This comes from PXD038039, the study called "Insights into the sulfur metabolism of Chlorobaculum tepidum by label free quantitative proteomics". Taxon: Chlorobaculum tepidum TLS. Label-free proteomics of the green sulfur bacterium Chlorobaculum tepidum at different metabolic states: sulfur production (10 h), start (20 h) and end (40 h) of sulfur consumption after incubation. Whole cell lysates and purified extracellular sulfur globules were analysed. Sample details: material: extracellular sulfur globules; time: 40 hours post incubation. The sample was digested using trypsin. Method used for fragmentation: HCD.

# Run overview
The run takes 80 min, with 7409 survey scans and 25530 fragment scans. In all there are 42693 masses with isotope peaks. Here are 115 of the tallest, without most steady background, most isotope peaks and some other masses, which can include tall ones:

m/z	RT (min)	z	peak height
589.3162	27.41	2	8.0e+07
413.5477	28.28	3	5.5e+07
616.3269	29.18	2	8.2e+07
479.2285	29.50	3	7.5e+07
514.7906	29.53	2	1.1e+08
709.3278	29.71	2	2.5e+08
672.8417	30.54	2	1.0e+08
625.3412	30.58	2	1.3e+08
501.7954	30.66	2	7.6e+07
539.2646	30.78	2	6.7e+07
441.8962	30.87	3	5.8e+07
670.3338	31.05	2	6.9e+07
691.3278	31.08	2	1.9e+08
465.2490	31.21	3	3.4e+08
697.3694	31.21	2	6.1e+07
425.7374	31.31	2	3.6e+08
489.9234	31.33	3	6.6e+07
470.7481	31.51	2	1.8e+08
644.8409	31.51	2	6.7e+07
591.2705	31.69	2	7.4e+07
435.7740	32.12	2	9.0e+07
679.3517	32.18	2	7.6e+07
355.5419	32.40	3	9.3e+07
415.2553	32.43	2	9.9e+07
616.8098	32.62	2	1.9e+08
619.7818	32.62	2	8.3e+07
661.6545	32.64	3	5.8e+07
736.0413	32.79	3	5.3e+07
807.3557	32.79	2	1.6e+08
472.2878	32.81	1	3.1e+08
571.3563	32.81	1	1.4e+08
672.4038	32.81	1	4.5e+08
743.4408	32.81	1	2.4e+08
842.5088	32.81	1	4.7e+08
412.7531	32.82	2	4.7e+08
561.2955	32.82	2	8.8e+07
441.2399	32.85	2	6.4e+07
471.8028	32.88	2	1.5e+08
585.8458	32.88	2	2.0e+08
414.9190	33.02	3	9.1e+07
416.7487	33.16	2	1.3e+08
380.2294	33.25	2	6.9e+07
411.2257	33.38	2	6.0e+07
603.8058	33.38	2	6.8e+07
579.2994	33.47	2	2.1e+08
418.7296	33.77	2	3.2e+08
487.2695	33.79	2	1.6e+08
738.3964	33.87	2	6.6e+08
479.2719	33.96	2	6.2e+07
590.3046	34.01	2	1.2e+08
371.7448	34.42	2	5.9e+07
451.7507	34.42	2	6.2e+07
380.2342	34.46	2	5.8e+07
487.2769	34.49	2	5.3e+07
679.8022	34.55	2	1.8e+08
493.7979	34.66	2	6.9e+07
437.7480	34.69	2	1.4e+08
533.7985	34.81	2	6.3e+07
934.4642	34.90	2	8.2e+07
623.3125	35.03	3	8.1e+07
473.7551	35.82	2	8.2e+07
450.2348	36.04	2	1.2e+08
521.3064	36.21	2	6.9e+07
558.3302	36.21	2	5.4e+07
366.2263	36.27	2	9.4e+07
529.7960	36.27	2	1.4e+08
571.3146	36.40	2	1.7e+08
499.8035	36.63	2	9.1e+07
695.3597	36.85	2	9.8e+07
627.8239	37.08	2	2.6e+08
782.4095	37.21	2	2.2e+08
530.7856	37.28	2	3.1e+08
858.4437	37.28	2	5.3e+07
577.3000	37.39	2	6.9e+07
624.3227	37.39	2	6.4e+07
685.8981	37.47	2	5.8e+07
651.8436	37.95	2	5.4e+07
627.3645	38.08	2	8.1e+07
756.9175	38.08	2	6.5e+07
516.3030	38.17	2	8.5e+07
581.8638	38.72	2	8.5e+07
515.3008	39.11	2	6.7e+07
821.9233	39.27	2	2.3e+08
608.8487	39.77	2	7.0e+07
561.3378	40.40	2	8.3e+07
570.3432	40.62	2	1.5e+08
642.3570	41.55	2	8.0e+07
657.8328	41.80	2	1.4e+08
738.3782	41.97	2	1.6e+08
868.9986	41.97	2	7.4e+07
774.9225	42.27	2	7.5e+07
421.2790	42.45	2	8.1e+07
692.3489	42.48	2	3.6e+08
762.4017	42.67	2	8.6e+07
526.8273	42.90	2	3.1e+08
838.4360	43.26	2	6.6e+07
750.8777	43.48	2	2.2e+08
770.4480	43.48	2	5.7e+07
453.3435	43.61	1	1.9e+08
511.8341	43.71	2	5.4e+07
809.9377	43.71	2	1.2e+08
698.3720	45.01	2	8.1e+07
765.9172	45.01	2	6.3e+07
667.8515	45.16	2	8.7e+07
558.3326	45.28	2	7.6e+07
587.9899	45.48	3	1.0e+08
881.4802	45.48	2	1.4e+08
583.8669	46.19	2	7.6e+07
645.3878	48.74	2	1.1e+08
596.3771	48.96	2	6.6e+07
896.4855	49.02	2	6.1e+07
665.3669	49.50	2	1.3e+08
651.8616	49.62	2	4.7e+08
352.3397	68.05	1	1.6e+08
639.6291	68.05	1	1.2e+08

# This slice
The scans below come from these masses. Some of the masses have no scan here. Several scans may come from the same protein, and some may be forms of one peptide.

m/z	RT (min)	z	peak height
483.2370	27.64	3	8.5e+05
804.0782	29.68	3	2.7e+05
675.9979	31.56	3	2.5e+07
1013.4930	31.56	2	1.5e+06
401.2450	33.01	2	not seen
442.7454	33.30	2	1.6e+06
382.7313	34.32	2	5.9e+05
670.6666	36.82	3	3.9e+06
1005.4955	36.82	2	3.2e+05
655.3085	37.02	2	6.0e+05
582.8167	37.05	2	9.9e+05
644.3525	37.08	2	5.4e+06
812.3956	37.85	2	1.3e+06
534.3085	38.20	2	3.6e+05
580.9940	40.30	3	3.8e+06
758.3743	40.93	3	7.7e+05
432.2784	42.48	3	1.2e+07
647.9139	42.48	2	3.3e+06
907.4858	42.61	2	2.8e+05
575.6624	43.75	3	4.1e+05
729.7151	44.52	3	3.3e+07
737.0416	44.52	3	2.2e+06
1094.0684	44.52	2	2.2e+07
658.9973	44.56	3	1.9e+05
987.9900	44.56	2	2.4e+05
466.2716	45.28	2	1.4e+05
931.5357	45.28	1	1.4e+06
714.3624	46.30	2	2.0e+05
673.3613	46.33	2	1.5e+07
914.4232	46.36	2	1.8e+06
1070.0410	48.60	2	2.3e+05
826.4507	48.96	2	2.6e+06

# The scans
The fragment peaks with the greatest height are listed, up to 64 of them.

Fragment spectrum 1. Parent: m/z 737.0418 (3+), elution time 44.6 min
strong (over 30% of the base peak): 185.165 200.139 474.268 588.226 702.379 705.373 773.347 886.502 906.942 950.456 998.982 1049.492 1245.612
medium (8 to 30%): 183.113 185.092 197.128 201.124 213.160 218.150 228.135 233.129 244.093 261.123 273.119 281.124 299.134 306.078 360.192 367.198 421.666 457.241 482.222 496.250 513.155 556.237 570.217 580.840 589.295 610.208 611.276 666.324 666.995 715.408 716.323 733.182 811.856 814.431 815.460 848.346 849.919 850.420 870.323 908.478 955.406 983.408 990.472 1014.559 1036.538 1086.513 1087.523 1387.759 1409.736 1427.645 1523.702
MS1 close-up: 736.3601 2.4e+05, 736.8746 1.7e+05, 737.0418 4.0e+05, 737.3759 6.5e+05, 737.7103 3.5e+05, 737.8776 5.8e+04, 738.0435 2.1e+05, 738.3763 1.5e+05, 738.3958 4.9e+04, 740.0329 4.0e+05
Rank 1: VLPSNSSDPYLQALIDQQAK + a sodium ion in place of a proton (+21.982 Da) (site open) 0.90
From: arsenite-transporting ATPase (CT1939, Q8KB52)
Labelled peaks: 185.165 a2, 200.139 y2-H2O, 950.456 y17 2+, 998.982 y18 2+, 886.502 y8, 906.942 y16 2+, 702.379 y6, 474.268 y4, 589.295 y5, 213.160 b2, 815.460 y7, 610.208 int(PSNSSD[+21.9819]), 666.324 y18 3+, 1387.759 y12, 457.241 y4-NH3, 218.150 y2, 990.472 y18-NH3 2+, 850.420 y15 2+ 13C, 1014.559 y9, 849.919 y15 2+, 299.134 int(PSN), 281.124 int(PSN-H2O), 201.124 y2-NH3

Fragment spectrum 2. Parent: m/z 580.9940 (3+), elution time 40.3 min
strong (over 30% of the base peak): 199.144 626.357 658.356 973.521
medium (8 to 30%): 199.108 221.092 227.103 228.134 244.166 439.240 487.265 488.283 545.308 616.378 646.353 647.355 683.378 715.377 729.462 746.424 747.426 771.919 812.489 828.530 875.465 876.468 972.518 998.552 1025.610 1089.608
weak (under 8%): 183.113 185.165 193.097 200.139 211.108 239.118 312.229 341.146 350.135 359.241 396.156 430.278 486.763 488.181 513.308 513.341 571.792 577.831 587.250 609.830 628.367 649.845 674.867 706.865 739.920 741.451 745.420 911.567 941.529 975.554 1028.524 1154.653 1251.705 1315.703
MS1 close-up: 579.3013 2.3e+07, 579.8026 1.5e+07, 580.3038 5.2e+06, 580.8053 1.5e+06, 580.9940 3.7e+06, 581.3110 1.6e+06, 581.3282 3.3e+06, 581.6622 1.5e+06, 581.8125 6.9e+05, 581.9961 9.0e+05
Rank 1: VVLNPENM[+15.9949]VIKEALR 0.99
From: arsenite-transporting ATPase (CT1939, Q8KB52)
Labelled peaks: 658.356 y11 2+, 626.357 y11-CH4SO 2+, 199.144 b2, 715.377 y12 2+, 545.308 y9 2+, 729.462 y6, 616.378 y5, 828.530 y7, 771.919 y13 2+, 488.283 y4, 1025.610 y9-CH4SO, 1089.608 y9, 683.378 y12-CH4SO 2+, 359.241 y3, 341.146 int(NPE), 649.845 y11-NH3 2+, 1315.703 y11, 1251.705 y11-CH4SO, 911.567 y8-CH4SO, 609.830 y10 2+, 739.920 y13-CH4SO 2+, 312.229 b3, 488.181 int(PENM[+15.9949]), 706.865 y12-NH3 2+, 513.308 y9-CH4SO 2+, 587.250 int(PENM[+15.9949]V), 577.831 y10-CH4SO 2+, 1154.653 y10-CH4SO

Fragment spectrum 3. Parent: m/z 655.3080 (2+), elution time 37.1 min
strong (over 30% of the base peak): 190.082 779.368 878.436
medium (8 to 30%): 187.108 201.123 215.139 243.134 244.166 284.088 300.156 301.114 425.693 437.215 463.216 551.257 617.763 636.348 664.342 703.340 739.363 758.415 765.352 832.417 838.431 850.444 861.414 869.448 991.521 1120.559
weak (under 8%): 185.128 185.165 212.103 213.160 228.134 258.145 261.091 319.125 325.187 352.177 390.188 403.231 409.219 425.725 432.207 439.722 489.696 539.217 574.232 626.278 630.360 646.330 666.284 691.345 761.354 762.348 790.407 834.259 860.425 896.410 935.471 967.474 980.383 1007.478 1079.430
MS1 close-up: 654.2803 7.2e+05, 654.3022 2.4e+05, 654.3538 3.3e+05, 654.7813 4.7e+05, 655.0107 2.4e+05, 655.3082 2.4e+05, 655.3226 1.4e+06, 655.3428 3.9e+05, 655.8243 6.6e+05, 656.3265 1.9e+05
Rank 1: NPMEVLYSNDK 0.90
From: arsenite-transporting ATPase (CT1939, Q8KB52)
Labelled peaks: 739.363 y6, 838.431 y7, 463.216 y4, 212.103 b2, 626.278 y5, 967.474 y8

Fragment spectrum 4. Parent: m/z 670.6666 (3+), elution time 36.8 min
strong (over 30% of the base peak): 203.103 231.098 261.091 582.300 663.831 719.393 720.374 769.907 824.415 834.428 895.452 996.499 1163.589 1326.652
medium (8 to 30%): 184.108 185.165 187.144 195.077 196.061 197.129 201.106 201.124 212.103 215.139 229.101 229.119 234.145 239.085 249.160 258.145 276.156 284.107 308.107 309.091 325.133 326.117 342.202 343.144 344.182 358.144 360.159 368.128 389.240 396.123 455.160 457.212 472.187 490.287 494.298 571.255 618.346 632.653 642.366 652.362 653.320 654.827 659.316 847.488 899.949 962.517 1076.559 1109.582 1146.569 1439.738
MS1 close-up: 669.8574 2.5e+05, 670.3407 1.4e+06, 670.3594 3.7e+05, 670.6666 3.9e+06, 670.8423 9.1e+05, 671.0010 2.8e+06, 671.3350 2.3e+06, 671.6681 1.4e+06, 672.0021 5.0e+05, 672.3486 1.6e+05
Relative to scan 3, the neutral mass is about 700.38 Da heavier. Recurring here: scan 3's b2. Moved by the same mass: that scan's y4 to 1163.589 (y10 here), y5 to 1326.652 (y11 here), y6 to 1439.738 (y12 here).
Rank 1: NPMEVLYSNDKTQTLEK 0.99
From: arsenite-transporting ATPase (CT1939, Q8KB52)
Labelled peaks: 720.374 y12 2+, 663.831 y11 2+, 1163.589 y10, 719.393 y6, 582.300 y10 2+, 1326.652 y11, 769.907 y13 2+, 261.091 int(ME), 834.428 y14 2+, 258.145 y2-H2O, 276.156 y2, 326.117 b3-NH3, 962.517 y8, 212.103 b2, 847.488 y7, 358.144 int(PME), 229.119 int(EV), 1076.559 y9, 201.106 int(PM-CO), 899.949 y15 2+, 195.077 b2-NH3, 215.139 int(TL), 490.287 y4, 360.159 int(MEV), 201.124 int(EV-CO), 343.144 b3, 184.108 a2, 472.187 b4, 229.101 int(PM), 344.182 int(TLE), 632.653 y16 3+, 1439.738 y12, 1146.569 y10-NH3, 455.160 b4-NH3, 187.144 int(TL-CO), 325.133 b3-H2O, 654.827 y11-H2O 2+, 197.129 int(TL-H2O), 571.255 b5, 457.212 int(PMEV), 389.240 y3, 342.202 int(EVL), 618.346 y5

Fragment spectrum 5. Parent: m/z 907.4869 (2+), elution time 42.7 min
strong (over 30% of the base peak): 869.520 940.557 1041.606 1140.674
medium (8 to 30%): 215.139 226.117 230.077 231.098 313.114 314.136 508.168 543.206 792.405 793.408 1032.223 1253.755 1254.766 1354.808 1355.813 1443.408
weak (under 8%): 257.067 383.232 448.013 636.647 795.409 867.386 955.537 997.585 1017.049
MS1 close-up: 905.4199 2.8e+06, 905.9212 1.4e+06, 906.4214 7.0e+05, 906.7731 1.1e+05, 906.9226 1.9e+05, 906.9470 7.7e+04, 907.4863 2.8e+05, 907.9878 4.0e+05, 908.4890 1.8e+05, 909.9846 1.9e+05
Rank 1: NDTETIVTAPTAIIQAR 0.90
From: Protein BatD (CT0078, Q8KG90)
Labelled peaks: 1041.606 y10, 869.520 y8, 1140.674 y11, 940.557 y9, 543.206 b5-H2O, 313.114 b3-H2O, 1254.766 y12 13C, 1253.755 y12, 230.077 b2, 1355.813 y13 13C, 215.139 int(TI), 1354.808 y13, 231.098 int(TE)

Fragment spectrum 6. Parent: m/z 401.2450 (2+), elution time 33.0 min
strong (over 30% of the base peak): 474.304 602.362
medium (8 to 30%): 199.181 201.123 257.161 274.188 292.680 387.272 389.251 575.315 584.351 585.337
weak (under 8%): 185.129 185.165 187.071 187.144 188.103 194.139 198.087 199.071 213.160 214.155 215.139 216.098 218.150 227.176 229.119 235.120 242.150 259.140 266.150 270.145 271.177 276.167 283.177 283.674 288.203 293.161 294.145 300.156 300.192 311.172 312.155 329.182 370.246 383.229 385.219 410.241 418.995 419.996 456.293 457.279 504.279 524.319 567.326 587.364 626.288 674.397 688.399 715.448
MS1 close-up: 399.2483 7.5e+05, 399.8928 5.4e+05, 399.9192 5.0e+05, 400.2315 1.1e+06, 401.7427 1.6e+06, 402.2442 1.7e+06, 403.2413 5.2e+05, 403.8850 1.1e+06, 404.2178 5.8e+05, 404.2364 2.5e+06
Rank 1: IIADLTR 0.85
From: Protein BatD (CT0078, Q8KG90)
Labelled peaks: 575.315 y5, 199.181 a2, 389.251 y3, 688.399 y6, 259.140 y2-NH3, 227.176 b2, 504.279 y4, 276.167 y2
Probably co-isolated: SIQSLVR, 2+, precursor 401.74. Ions: 201.123 b2, 274.188 y2, 329.182 b3, 387.272 y3, 474.304 y4, 602.362 y5, 715.448 y6

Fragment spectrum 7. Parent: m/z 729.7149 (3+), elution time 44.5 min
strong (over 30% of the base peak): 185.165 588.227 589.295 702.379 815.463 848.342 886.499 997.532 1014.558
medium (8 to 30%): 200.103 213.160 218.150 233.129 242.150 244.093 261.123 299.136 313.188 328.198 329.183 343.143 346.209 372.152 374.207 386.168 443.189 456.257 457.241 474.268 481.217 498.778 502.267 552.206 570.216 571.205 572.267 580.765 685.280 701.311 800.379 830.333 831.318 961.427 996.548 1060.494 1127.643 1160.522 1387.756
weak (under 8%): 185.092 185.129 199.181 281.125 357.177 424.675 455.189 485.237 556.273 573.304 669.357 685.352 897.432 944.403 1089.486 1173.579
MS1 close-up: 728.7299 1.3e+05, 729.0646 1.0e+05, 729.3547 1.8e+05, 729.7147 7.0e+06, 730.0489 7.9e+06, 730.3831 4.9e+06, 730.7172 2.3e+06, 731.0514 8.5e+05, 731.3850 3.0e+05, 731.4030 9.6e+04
Against scan 1, the neutral mass is about 21.98 Da lighter. Shared peaks include scan 1's y2, y4, y5, y6, y7, y8, y9 and y12.
Rank 1: VLPSNSSDPYLQALIDQQAK 0.99
From: arsenite-transporting ATPase (CT1939, Q8KB52)
Labelled peaks: 588.227 int(PSNSSD), 702.379 y6, 886.499 y8, 815.463 y7, 589.295 y5, 185.165 a2, 997.532 y9-NH3, 1014.558 y9, 474.268 y4, 1060.494 b10, 457.241 y4-NH3, 213.160 b2, 242.150 int(LQ), 233.129 int(PY-CO), 261.123 int(PY), 346.209 y3, 313.188 int(LQA), 1387.756 y12, 386.168 int(PSNS), 502.267 int(PYLQ), 456.257 y4-H2O, 1127.643 y10, 329.183 y3-NH3, 800.379 b8, 218.150 y2, 299.136 int(PSN), 372.152 int(DQQ), 498.778 y9-H2O 2+, 200.103 int(QA), 443.189 int(DQQA), 244.093 int(DQ), 328.198 y3-H2O, 374.207 int(PYL), 996.548 y9-H2O, 572.267 y5-NH3, 281.125 int(PSN-H2O), 897.432 b9, 485.237 int(IDQQ), 185.092 int(PS), 357.177 int(IDQ), 573.304 int(PYLQA), 185.129 int(AL), 1173.579 b11, 685.352 b7

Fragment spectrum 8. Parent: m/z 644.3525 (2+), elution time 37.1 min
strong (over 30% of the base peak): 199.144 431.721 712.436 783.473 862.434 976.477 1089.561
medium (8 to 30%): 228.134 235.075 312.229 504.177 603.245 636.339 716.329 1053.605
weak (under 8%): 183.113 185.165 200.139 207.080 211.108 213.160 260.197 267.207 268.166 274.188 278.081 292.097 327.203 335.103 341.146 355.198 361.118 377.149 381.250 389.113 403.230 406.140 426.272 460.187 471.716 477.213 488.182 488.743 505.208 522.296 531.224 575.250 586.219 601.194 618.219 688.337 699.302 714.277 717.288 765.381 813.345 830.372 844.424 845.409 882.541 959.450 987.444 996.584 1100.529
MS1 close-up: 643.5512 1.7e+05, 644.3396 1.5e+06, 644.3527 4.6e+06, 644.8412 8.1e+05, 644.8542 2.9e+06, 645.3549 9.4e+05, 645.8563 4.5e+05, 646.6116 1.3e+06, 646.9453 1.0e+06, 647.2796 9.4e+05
Relative to scan 2, this peptide measures about 453.27 Da lighter. Recurring here: that scan's b2 and b3. Moved by the same mass, divided by the ion's charge: that scan's y9 to 636.339 (y5 here), y11 to 862.434 (y7 here), y11 2+ to 431.721 (y7 2+ here), y12 2+ to 488.743 (y8 2+ here).
Rank 1: VVLNPENM[+31.9898]VIK 0.90
From: arsenite-transporting ATPase (CT1939, Q8KB52)
Labelled peaks: 862.434 y7, 199.144 b2, 431.721 y7 2+, 976.477 y8, 1089.561 y9, 603.245 int(PENM[+31.9898]V), 504.177 int(PENM[+31.9898]), 228.134 int(LN), 636.339 y5, 716.329 int(PENM[+31.9898]VI), 312.229 b3, 765.381 y6, 200.139 int(LN-CO), 377.149 int(NM[+31.9898]V), 341.146 int(NPE), 959.450 y8-NH3, 185.165 int(VL-CO), 327.203 int(VLN), 522.296 y4, 260.197 y2, 426.272 b4, 213.160 int(VL), 278.081 int(NM[+31.9898]), 488.743 y8 2+, 844.424 y7-H2O, 845.409 y7-NH3

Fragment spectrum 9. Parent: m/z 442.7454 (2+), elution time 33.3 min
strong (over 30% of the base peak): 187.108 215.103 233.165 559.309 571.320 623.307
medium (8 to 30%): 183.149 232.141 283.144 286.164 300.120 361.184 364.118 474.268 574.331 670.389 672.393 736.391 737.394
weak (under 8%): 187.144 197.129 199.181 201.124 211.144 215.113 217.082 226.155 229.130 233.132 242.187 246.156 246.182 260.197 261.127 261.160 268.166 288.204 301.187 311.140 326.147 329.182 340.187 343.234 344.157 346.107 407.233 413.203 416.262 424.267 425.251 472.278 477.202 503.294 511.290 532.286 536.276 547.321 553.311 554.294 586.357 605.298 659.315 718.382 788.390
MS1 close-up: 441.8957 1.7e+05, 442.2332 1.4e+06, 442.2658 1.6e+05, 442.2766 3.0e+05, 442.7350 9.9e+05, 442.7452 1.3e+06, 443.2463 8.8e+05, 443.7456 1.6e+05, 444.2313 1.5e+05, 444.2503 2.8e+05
Rank 1: DVVPLEGR 0.99
From: Hydrogenase, iron-sulfur binding protein, putative (CT1248, Q8KD09)
Labelled peaks: 571.320 y5, 187.108 a2, 215.103 b2, 286.164 y5 2+, 232.141 y2, 670.389 y6, 474.268 y4, 361.184 y3, 183.149 int(PL-CO), 197.129 int(VP), 554.294 y5-NH3, 211.144 int(PL), 340.187 int(PLE), 215.113 y2-NH3, 344.157 y3-NH3, 553.311 y5-H2O

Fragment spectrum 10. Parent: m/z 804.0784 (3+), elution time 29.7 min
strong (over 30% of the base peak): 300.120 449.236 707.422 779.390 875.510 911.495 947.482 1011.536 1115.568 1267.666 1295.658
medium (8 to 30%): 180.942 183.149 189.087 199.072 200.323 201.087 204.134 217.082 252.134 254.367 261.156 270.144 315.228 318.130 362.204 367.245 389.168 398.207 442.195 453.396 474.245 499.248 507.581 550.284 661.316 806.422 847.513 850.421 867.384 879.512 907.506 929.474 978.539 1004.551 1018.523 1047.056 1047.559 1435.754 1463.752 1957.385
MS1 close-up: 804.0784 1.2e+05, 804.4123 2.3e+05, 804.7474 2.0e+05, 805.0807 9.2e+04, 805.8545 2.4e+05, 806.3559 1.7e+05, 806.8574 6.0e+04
Rank 1: TSEAAEPIRPTAAPAPATQTSTGGK 0.99
From: Protein BatD (CT0078, Q8KG90)
Labelled peaks: 947.482 y10, 911.495 y19 2+, 449.236 y5, 1011.536 y21 2+, 779.390 y8, 1267.666 a13, 300.120 b3-H2O, 1295.658 b13, 1115.568 y12, 550.284 y6, 1047.559 y22 2+ 13C, 474.245 y10 2+, 189.087 b2, 261.156 y3, 362.204 y4, 318.130 b3, 201.087 int(EA), 850.421 y9, 929.474 y10-H2O, 442.195 b5-H2O, 199.072 int(SE-H2O), 661.316 y7-NH3, 1047.056 y22 2+, 1463.752 b15, 252.134 int(PTA-H2O), 270.144 int(PTA), 1018.523 y11, 1435.754 a15, 204.134 y2, 367.245 int(PIR), 217.082 int(SE), 389.168 b4, 398.207 int(PATQ), 806.422 y17 2+

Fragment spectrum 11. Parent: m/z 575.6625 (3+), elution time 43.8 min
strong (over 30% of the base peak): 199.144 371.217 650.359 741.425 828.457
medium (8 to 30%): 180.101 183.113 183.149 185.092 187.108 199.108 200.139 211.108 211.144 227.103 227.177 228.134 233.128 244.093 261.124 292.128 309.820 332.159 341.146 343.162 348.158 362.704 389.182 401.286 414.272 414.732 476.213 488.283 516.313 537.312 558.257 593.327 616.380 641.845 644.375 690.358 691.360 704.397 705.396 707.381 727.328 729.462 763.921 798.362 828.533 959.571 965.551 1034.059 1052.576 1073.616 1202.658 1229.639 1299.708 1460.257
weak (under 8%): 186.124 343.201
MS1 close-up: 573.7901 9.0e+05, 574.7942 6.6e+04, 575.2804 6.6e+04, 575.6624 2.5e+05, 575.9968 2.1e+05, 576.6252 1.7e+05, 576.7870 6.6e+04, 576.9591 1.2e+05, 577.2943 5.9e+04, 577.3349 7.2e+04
Against scan 2, the neutral mass is about 15.99 Da lighter. Recurring here: scan 2's b2, y4, y5, y6 and y7. Moved by the same mass, divided by the ion's charge: scan 2's y9 to 1073.616, y9 2+ to 537.312, y11 to 1299.708, y11 2+ to 650.359, y12 2+ to 707.381.
Rank 1: VVLNPENMVIKEALR 0.99
From: arsenite-transporting ATPase (CT1939, Q8KB52)
Labelled peaks: 650.359 y11 2+, 199.144 b2, 1299.708 y11, 1073.616 y9, 707.381 y12 2+, 828.533 y7, 537.312 y9 2+, 616.380 y5, 729.462 y6, 341.146 int(NPE), 959.571 y8, 1202.658 y10, 488.283 y4, 763.921 y13 2+, 641.845 y11-NH3 2+

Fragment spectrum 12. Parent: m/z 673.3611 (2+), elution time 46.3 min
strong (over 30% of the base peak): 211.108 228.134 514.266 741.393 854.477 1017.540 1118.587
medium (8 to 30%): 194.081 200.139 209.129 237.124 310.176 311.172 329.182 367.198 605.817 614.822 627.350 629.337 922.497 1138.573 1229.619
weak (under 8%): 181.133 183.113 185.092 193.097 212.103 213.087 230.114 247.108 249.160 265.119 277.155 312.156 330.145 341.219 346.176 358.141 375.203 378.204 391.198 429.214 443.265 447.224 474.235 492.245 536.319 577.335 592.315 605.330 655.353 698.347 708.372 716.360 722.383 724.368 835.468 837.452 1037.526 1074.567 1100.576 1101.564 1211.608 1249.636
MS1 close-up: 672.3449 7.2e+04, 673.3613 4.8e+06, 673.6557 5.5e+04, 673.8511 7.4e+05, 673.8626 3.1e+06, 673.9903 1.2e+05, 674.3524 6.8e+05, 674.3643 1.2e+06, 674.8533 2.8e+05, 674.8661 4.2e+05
Rank 1: VQTYLNLFGYK 0.99
From: arsenite-transporting ATPase (CT1939, Q8KB52)
Labelled peaks: 1118.587 y9, 228.134 b2, 514.266 y4, 741.393 y6, 854.477 y7, 1017.540 y8, 211.108 b2-NH3, 367.198 y3, 627.350 y5, 614.822 y10-H2O 2+, 1229.619 y10-NH3, 329.182 b3, 310.176 y2, 200.139 a2, 237.124 int(TY-CO), 311.172 b3-H2O, 391.198 int(YLN), 605.330 b5, 492.245 b4, 265.119 int(TY), 724.368 y6-NH3, 1100.576 y9-H2O, 341.219 int(LNL), 212.103 int(QT-H2O), 474.235 b4-H2O, 230.114 int(QT), 375.203 int(NLF), 378.204 int(TYL), 1101.564 y9-NH3, 577.335 a5, 312.156 b3-NH3, 249.160 int(YL-CO), 837.452 y7-NH3, 247.108 int(TY-H2O), 277.155 int(YL)

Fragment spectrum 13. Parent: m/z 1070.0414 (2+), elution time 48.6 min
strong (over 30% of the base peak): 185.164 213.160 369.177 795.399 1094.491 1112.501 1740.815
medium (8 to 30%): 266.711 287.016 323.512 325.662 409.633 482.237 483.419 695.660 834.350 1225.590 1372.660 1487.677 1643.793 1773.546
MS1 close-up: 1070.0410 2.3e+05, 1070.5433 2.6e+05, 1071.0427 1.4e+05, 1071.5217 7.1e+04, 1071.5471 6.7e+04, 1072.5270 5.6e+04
Rank 1: none found

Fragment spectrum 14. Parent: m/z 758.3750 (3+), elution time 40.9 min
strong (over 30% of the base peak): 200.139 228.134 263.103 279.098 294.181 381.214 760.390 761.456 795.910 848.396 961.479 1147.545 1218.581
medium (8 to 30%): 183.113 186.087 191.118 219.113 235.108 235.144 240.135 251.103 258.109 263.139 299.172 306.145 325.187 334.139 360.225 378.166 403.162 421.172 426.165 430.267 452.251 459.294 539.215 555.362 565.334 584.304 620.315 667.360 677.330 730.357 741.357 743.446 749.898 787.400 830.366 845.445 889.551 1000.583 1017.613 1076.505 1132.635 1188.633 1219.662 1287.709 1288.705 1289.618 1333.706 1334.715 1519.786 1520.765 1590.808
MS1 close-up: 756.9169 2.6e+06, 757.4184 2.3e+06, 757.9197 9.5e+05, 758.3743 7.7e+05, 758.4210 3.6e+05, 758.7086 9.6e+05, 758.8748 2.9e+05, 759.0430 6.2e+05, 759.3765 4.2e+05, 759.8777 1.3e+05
Rank 1: SAFDYVAGENSDQKPVLASFK 0.98
From: Hydrogenase, iron-sulfur binding protein, putative (CT1248, Q8KD09)
Labelled peaks: 761.456 y7, 228.134 int(VAG), 795.910 y15 2+, 294.181 y2, 760.390 y14 2+, 381.214 y3, 452.251 y4, 845.445 y16 2+, 421.172 b4, 565.334 y5, 334.139 int(AFD), 426.165 int(FDY), 889.551 y8, 1132.635 y10, 1219.662 y11, 1590.808 y15, 1017.613 y9, 667.360 y12 2+, 1334.715 y12 13C, 403.162 b4-H2O, 1333.706 y12, 306.145 b3, 1000.583 y9-NH3, 378.166 int(DYV), 1519.786 y14, 787.400 y15-NH3 2+, 258.109 int(AGE), 743.446 y7-H2O

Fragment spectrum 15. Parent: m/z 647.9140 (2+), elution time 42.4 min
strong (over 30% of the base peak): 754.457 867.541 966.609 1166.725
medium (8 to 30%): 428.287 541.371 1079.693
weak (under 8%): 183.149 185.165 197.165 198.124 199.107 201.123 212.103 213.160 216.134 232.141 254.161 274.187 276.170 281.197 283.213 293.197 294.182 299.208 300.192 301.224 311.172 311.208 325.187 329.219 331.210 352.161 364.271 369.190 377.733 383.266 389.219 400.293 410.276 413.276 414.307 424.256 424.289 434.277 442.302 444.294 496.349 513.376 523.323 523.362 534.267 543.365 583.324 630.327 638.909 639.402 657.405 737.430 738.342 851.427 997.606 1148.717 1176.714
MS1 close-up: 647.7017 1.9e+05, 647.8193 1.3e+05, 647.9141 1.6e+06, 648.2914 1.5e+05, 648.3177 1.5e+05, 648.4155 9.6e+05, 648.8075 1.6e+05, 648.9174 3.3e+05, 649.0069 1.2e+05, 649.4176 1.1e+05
Rank 1: KSIVLPNVLVGR 0.99
From: arsenite-transporting ATPase (CT1939, Q8KB52)
Labelled peaks: 754.457 y7, 867.541 y8, 966.609 y9, 1166.725 y11, 1079.693 y10, 428.287 b4, 541.371 b5, 400.293 a4, 513.376 a5, 329.219 b3, 300.192 int(SIV), 198.124 b2-H2O, 201.123 int(SI), 311.208 b3-H2O, 424.256 int(VLPN), 216.134 b2, 311.172 int(PNV), 185.165 int(IV-CO), 213.160 int(IV), 410.276 b4-H2O, 638.909 parent-H2O 2+, 737.430 y7-NH3, 523.362 b5-H2O, 232.141 y2, 301.224 a3, 413.276 int(SIVL), 444.294 y4, 377.733 y7 2+, 657.405 y6, 1148.717 y11-H2O, 331.210 y3, 212.103 int(PN), 523.323 int(PNVLV), 199.107 b2-NH3, 639.402 parent-NH3 2+, 325.187 int(LPN), 543.365 y5, 434.277 y8 2+

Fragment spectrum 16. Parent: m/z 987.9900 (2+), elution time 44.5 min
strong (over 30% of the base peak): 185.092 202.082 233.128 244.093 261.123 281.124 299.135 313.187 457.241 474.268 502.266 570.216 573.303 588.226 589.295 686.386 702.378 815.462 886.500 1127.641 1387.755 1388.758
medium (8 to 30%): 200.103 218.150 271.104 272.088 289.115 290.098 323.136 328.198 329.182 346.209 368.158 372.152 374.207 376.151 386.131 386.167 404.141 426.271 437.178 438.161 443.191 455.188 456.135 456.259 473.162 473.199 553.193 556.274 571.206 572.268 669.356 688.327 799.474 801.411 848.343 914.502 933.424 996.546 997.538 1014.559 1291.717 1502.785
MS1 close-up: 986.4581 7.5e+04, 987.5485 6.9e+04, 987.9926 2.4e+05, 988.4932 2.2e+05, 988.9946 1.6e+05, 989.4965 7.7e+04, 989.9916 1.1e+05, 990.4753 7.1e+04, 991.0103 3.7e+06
Against scan 7, this peptide measures about 212.16 Da lighter. Shared peaks include that scan's y4, y5, y6, y7, y8, y9, y10 and y12. Shifted by that mass: that scan's b7 to 473.199 (b5 here), b8 to 588.226 (b6 here), b10 to 848.343 (b8 here).
Rank 1: PSNSSDPYLQALIDQQAK 0.99
From: arsenite-transporting ATPase (CT1939, Q8KB52)
Labelled peaks: 588.226 b6, 1388.758 y12 13C, 589.295 y5, 1387.755 y12, 261.123 int(PY), 702.378 y6, 886.500 y8, 815.462 y7, 474.268 y4, 281.124 b3-H2O, 457.241 y4-NH3, 202.082 int(SN), 185.092 b2, 570.216 b6-H2O, 573.303 int(PYLQA), 313.187 int(LQA), 299.135 b3, 1127.641 y10, 686.386 int(PYLQAL), 233.128 int(PY-CO), 244.093 int(DQ), 502.266 int(PYLQ), 374.207 int(PYL), 386.167 b4, 329.182 y3-NH3, 346.209 y3, 997.538 y9-NH3, 218.150 y2, 372.152 int(DQQ), 848.343 b8, 1014.559 y9, 328.198 y3-H2O, 272.088 int(SSD-H2O), 376.151 int(DPY), 289.115 int(SNS), 456.259 y4-H2O, 443.191 int(DQQA), 996.546 y9-H2O, 290.098 int(SSD), 455.188 b5-H2O, 426.271 int(LQAL), 404.141 int(NSSD), 473.199 b5, 572.268 y5-NH3, 1502.785 y13, 200.103 int(QA), 368.158 b4-H2O, 271.104 int(SNS-H2O)

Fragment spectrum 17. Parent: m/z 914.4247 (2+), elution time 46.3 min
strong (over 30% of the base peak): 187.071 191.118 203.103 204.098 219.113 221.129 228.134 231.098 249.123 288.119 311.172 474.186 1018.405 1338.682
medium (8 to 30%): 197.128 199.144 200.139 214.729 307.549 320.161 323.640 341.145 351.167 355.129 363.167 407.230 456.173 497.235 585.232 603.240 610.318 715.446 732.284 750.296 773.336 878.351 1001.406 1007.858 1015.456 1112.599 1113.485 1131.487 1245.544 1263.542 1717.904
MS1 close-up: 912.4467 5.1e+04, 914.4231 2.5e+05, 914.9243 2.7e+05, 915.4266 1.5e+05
Rank 1: TEGADFEQGTLNITFAN 0.99
From: arsenite-transporting ATPase (CT1939, Q8KB52)
Labelled peaks: 204.098 y2, 249.123 int(TF), 221.129 int(TF-CO), 231.098 b2, 187.071 y2-NH3, 219.113 int(FA), 288.119 b3, 203.103 a2, 191.118 int(FA-CO), 228.134 int(LN), 474.186 b5, 1018.405 b10-H2O, 603.240 b6-H2O, 320.161 int(TFA), 200.139 int(LN-CO), 750.296 b7, 1245.544 b12-H2O, 456.173 b5-H2O, 1263.542 b12, 878.351 b8, 351.167 y3, 732.284 b7-H2O, 1131.487 b11-H2O, 341.145 b4-H2O

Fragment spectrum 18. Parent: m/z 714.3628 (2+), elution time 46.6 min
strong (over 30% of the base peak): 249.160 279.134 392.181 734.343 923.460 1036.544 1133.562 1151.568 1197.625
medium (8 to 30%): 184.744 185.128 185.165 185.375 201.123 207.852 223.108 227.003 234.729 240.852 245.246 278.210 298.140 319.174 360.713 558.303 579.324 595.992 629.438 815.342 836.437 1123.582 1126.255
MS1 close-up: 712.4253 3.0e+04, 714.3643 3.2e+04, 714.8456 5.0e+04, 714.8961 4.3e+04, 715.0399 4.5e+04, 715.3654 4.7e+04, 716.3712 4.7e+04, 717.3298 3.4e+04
Rank 1: LYDLSQELFSGR 0.99
From: arsenite-transporting ATPase (CT1939, Q8KB52)
Labelled peaks: 923.460 y8, 1151.568 y10, 1036.544 y9, 392.181 b3, 249.160 a2, 1133.562 y10-H2O, 579.324 y5, 836.437 y7, 319.174 y3, 201.123 int(LS)

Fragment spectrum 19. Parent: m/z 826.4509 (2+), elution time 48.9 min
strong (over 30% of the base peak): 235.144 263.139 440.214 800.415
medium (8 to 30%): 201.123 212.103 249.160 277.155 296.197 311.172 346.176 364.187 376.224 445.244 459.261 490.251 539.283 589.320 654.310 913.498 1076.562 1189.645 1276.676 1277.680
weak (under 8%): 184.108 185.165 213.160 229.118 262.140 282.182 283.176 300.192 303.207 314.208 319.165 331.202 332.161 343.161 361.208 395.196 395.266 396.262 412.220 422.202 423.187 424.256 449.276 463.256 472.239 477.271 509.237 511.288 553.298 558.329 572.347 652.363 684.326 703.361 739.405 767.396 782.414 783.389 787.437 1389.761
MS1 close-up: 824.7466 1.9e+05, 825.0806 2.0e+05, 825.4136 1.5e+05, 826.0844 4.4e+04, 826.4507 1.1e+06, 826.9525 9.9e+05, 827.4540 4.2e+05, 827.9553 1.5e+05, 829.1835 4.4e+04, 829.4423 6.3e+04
Rank 1: YVLSLYLPNVEVDK 0.99
From: arsenite-transporting ATPase (CT1939, Q8KB52)
Labelled peaks: 235.144 a2, 800.415 y7, 263.139 b2, 440.214 int(PNVE), 1076.562 y9, 311.172 int(PNV), 913.498 y8, 212.103 int(PN), 445.244 b4-H2O, 539.283 int(PNVEV), 364.187 int(SLY), 654.310 int(PNVEVD), 346.176 int(SLY-H2O), 1277.680 y11 13C, 490.251 y4, 1276.676 y11, 201.123 int(LS), 296.197 int(LSL-H2O), 589.320 y5, 277.155 int(LY), 249.160 int(LY-CO), 376.224 b3, 1189.645 y10, 1389.761 y12, 262.140 y2, 361.208 y3, 477.271 int(LSLY), 282.182 int(VLS-H2O), 703.361 y6, 472.239 y4-H2O, 783.389 y7-NH3, 300.192 int(VLS), 463.256 b4, 314.208 int(LSL), 213.160 int(VL), 558.329 b5-H2O, 424.256 int(LPNV), 343.161 int(NVE), 184.108 int(PN-CO), 229.118 int(VE), 185.165 int(VL-CO), 739.405 b6

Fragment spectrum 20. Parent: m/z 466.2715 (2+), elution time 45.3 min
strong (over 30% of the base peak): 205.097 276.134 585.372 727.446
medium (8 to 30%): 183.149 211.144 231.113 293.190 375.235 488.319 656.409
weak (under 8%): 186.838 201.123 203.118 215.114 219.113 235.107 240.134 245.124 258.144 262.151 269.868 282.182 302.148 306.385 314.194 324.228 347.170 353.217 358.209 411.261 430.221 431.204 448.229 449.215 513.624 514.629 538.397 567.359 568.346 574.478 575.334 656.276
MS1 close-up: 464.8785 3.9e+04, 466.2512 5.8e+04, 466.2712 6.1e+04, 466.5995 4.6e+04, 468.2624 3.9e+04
Rank 1: GFAAPLLSR 0.99
From: arsenite-transporting ATPase (CT1939, Q8KB52)
Labelled peaks: 585.372 y5, 205.097 b2, 727.446 y7, 276.134 b3, 656.409 y6, 293.190 y5 2+, 211.144 int(PL), 488.319 y4, 375.235 y3, 183.149 int(PL-CO), 568.346 y5-NH3, 358.209 y3-NH3, 324.228 int(PLL), 262.151 y2, 240.134 int(AAP), 245.124 y2-NH3, 353.217 int(AAPL), 201.123 int(LS), 411.261 int(PLLS), 282.182 int(APL), 219.113 int(FA), 567.359 y5-H2O, 347.170 b4

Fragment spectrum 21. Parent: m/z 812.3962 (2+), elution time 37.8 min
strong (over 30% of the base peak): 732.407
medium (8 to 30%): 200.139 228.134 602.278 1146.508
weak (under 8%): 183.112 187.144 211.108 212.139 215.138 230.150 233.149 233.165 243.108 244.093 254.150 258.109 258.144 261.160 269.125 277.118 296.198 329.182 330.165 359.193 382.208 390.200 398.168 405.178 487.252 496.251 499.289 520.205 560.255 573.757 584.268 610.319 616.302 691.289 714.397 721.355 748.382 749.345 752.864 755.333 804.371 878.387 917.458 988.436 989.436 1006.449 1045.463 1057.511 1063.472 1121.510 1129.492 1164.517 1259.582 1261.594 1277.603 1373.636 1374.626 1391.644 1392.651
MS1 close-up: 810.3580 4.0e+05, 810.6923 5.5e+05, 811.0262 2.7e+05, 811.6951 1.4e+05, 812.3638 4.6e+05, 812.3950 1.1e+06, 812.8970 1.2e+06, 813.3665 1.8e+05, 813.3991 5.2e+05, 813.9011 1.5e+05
Rank 1: KTEGADFEQGTLNIT 0.99
From: arsenite-transporting ATPase (CT1939, Q8KB52)
Labelled peaks: 602.278 b6, 1146.508 b11-H2O, 878.387 b8, 1164.517 b11, 1392.651 b13 13C, 1391.644 b13, 1006.449 b9, 749.345 b7, 1063.472 b10, 487.252 b5, 1277.603 b12, 573.757 b11-H2O 2+, 520.205 int(DFEQ), 215.138 y2-H2O, 233.149 y2, 329.182 y3-H2O, 258.109 int(EGA), 584.268 b6-H2O, 359.193 b3, 230.150 b2, 721.355 a7, 1259.582 b12-H2O, 212.139 b2-H2O, 244.093 int(GAD), 330.165 y3-NH3, 988.436 b9-H2O, 1374.626 b13-NH3, 752.864 b14 2+, 405.178 int(FEQ), 1045.463 b10-H2O, 1373.636 b13-H2O

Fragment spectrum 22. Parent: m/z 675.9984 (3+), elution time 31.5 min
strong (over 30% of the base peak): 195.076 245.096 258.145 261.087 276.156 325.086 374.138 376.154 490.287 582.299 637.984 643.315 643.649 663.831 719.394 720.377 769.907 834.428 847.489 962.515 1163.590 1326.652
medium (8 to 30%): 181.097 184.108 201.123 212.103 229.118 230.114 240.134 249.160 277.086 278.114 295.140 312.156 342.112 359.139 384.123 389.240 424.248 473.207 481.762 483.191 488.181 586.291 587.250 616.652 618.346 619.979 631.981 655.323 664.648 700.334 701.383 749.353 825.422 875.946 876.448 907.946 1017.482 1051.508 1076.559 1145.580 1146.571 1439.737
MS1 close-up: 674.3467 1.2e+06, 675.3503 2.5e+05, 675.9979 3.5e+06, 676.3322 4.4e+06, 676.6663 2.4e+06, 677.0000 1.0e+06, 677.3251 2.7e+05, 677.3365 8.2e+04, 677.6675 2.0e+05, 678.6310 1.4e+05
Against scan 4, the neutral mass is about 16.00 Da heavier. Shared peaks include that scan's y10, y10 2+, y11, y11 2+, y12, y12 2+, y13 2+ and y14 2+. Shifted by that mass, divided by the ion's charge: scan 4's b3 to 359.139, b4 to 488.181, b5 to 587.250, y15 2+ to 907.946, y16 3+ to 637.984.
Rank 1: NPM[+15.9949]EVLYSNDKTQTLEK 0.99
From: arsenite-transporting ATPase (CT1939, Q8KB52)
Labelled peaks: 719.394 y6, 720.377 y12 2+, 1163.590 y10, 663.831 y11 2+, 258.145 y2-H2O, 637.984 y16 3+, 834.428 y14 2+, 276.156 y2, 1326.652 y11, 847.489 y7, 195.076 b2-NH3, 582.299 y10 2+, 245.096 int(PM[+15.9949]), 962.515 y8, 374.138 int(PM[+15.9949]E), 490.287 y4, 376.154 int(M[+15.9949]EV), 769.907 y13 2+, 586.291 int(PM[+15.9949]EVL), 1076.559 y9, 473.207 int(PM[+15.9949]EV), 825.422 y14-H2O 2+, 1146.571 y10-NH3, 277.086 int(M[+15.9949]E), 229.118 int(EV), 389.240 y3, 212.103 b2, 184.108 a2, 618.346 y5, 1439.737 y12, 201.123 int(EV-CO), 876.448 y15-CH4SO 2+ 13C, 587.250 b5, 424.248 y7 2+, 488.181 b4, 907.946 y15 2+, 701.383 y6-H2O, 700.334 b6, 875.946 y15-CH4SO 2+, 342.112 b3-NH3, 230.114 int(TQ), 481.762 y8 2+, 655.323 y11-NH3 2+, 295.140 b3-CH4SO, 359.139 b3, 749.353 int(PM[+15.9949]EVLY), 1145.580 y10-H2O

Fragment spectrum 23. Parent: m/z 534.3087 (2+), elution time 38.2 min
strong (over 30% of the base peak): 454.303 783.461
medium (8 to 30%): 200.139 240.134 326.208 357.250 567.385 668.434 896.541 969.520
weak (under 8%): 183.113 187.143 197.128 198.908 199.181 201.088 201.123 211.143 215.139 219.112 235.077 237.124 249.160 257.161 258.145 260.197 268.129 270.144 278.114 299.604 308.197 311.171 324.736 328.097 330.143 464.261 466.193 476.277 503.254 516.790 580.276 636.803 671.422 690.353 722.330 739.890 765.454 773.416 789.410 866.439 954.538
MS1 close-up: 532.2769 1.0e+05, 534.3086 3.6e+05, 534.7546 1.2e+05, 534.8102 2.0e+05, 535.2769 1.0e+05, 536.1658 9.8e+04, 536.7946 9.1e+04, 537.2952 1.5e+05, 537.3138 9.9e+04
Rank 1: GNLDTLPPLK 0.99
From: Protein BatD (CT0078, Q8KG90)
Labelled peaks: 454.303 y4, 783.461 y7, 668.434 y6, 896.541 y8, 357.250 y3, 326.208 y6-NH3 2+, 567.385 y5, 765.454 y7-H2O, 215.139 int(TL), 257.161 a3, 197.128 int(TL-H2O), 211.143 int(LP), 308.197 int(LPP), 260.197 y2, 268.129 b3-NH3, 187.143 int(TL-CO)

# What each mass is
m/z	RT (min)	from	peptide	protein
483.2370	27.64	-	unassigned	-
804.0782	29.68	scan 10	TSEAAEPIRPTAAPAPATQTSTGGK	Protein BatD (Q8KG90)
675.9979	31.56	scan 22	NPM[+15.9949]EVLYSNDKTQTLEK	arsenite-transporting ATPase (Q8KB52)
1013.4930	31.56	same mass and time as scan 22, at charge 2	NPM[+15.9949]EVLYSNDKTQTLEK	arsenite-transporting ATPase (Q8KB52)
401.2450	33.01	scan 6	IIADLTR	Protein BatD (Q8KG90)
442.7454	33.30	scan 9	DVVPLEGR	Hydrogenase, iron-sulfur binding protein, putative (Q8KD09)
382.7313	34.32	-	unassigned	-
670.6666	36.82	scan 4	NPMEVLYSNDKTQTLEK	arsenite-transporting ATPase (Q8KB52)
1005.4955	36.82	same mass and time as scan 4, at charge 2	NPMEVLYSNDKTQTLEK	arsenite-transporting ATPase (Q8KB52)
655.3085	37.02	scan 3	NPMEVLYSNDK	arsenite-transporting ATPase (Q8KB52)
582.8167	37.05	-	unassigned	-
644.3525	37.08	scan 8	VVLNPENM[+31.9898]VIK	arsenite-transporting ATPase (Q8KB52)
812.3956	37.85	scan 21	KTEGADFEQGTLNIT	arsenite-transporting ATPase (Q8KB52)
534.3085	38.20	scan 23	GNLDTLPPLK	Protein BatD (Q8KG90)
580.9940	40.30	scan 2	VVLNPENM[+15.9949]VIKEALR	arsenite-transporting ATPase (Q8KB52)
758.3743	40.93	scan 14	SAFDYVAGENSDQKPVLASFK	Hydrogenase, iron-sulfur binding protein, putative (Q8KD09)
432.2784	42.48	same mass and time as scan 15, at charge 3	KSIVLPNVLVGR	arsenite-transporting ATPase (Q8KB52)
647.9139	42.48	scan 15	KSIVLPNVLVGR	arsenite-transporting ATPase (Q8KB52)
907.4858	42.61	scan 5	NDTETIVTAPTAIIQAR	Protein BatD (Q8KG90)
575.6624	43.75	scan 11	VVLNPENMVIKEALR	arsenite-transporting ATPase (Q8KB52)
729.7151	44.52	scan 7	VLPSNSSDPYLQALIDQQAK	arsenite-transporting ATPase (Q8KB52)
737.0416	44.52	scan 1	VLPSNSSDPYLQALIDQQAK + a sodium ion in place of a proton (+21.982 Da) (site open)	arsenite-transporting ATPase (Q8KB52)
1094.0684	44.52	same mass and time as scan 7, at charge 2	VLPSNSSDPYLQALIDQQAK	arsenite-transporting ATPase (Q8KB52)
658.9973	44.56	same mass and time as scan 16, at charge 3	PSNSSDPYLQALIDQQAK	arsenite-transporting ATPase (Q8KB52)
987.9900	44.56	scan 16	PSNSSDPYLQALIDQQAK	arsenite-transporting ATPase (Q8KB52)
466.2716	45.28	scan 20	GFAAPLLSR	arsenite-transporting ATPase (Q8KB52)
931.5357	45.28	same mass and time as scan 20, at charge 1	GFAAPLLSR	arsenite-transporting ATPase (Q8KB52)
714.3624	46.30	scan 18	LYDLSQELFSGR	arsenite-transporting ATPase (Q8KB52)
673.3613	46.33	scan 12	VQTYLNLFGYK	arsenite-transporting ATPase (Q8KB52)
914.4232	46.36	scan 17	TEGADFEQGTLNITFAN	arsenite-transporting ATPase (Q8KB52)
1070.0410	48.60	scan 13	unassigned	-
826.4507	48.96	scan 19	YVLSLYLPNVEVDK	arsenite-transporting ATPase (Q8KB52)

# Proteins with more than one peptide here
- Scans 1, 2, 3, 4, 7, 8, 11, 12, 15, 16, 17, 18, 19, 20, 21 and 22: 13 peptides of arsenite-transporting ATPase (CT1939, Q8KB52). These scans cover residues 164-172, 207-232, 241-260, 290-318, 323-336 and 355-384 of its 384 residues.
- Scans 5, 6, 10 and 23: 4 peptides of Protein BatD (CT0078, Q8KG90). These scans cover residues 138-154, 198-207, 344-368 and 446-452 of its 453 residues.
- Scans 9 and 14: 2 peptides of Hydrogenase, iron-sulfur binding protein, putative (CT1248, Q8KD09). These scans cover residues 113-120 and 247-267 of its 276 residues.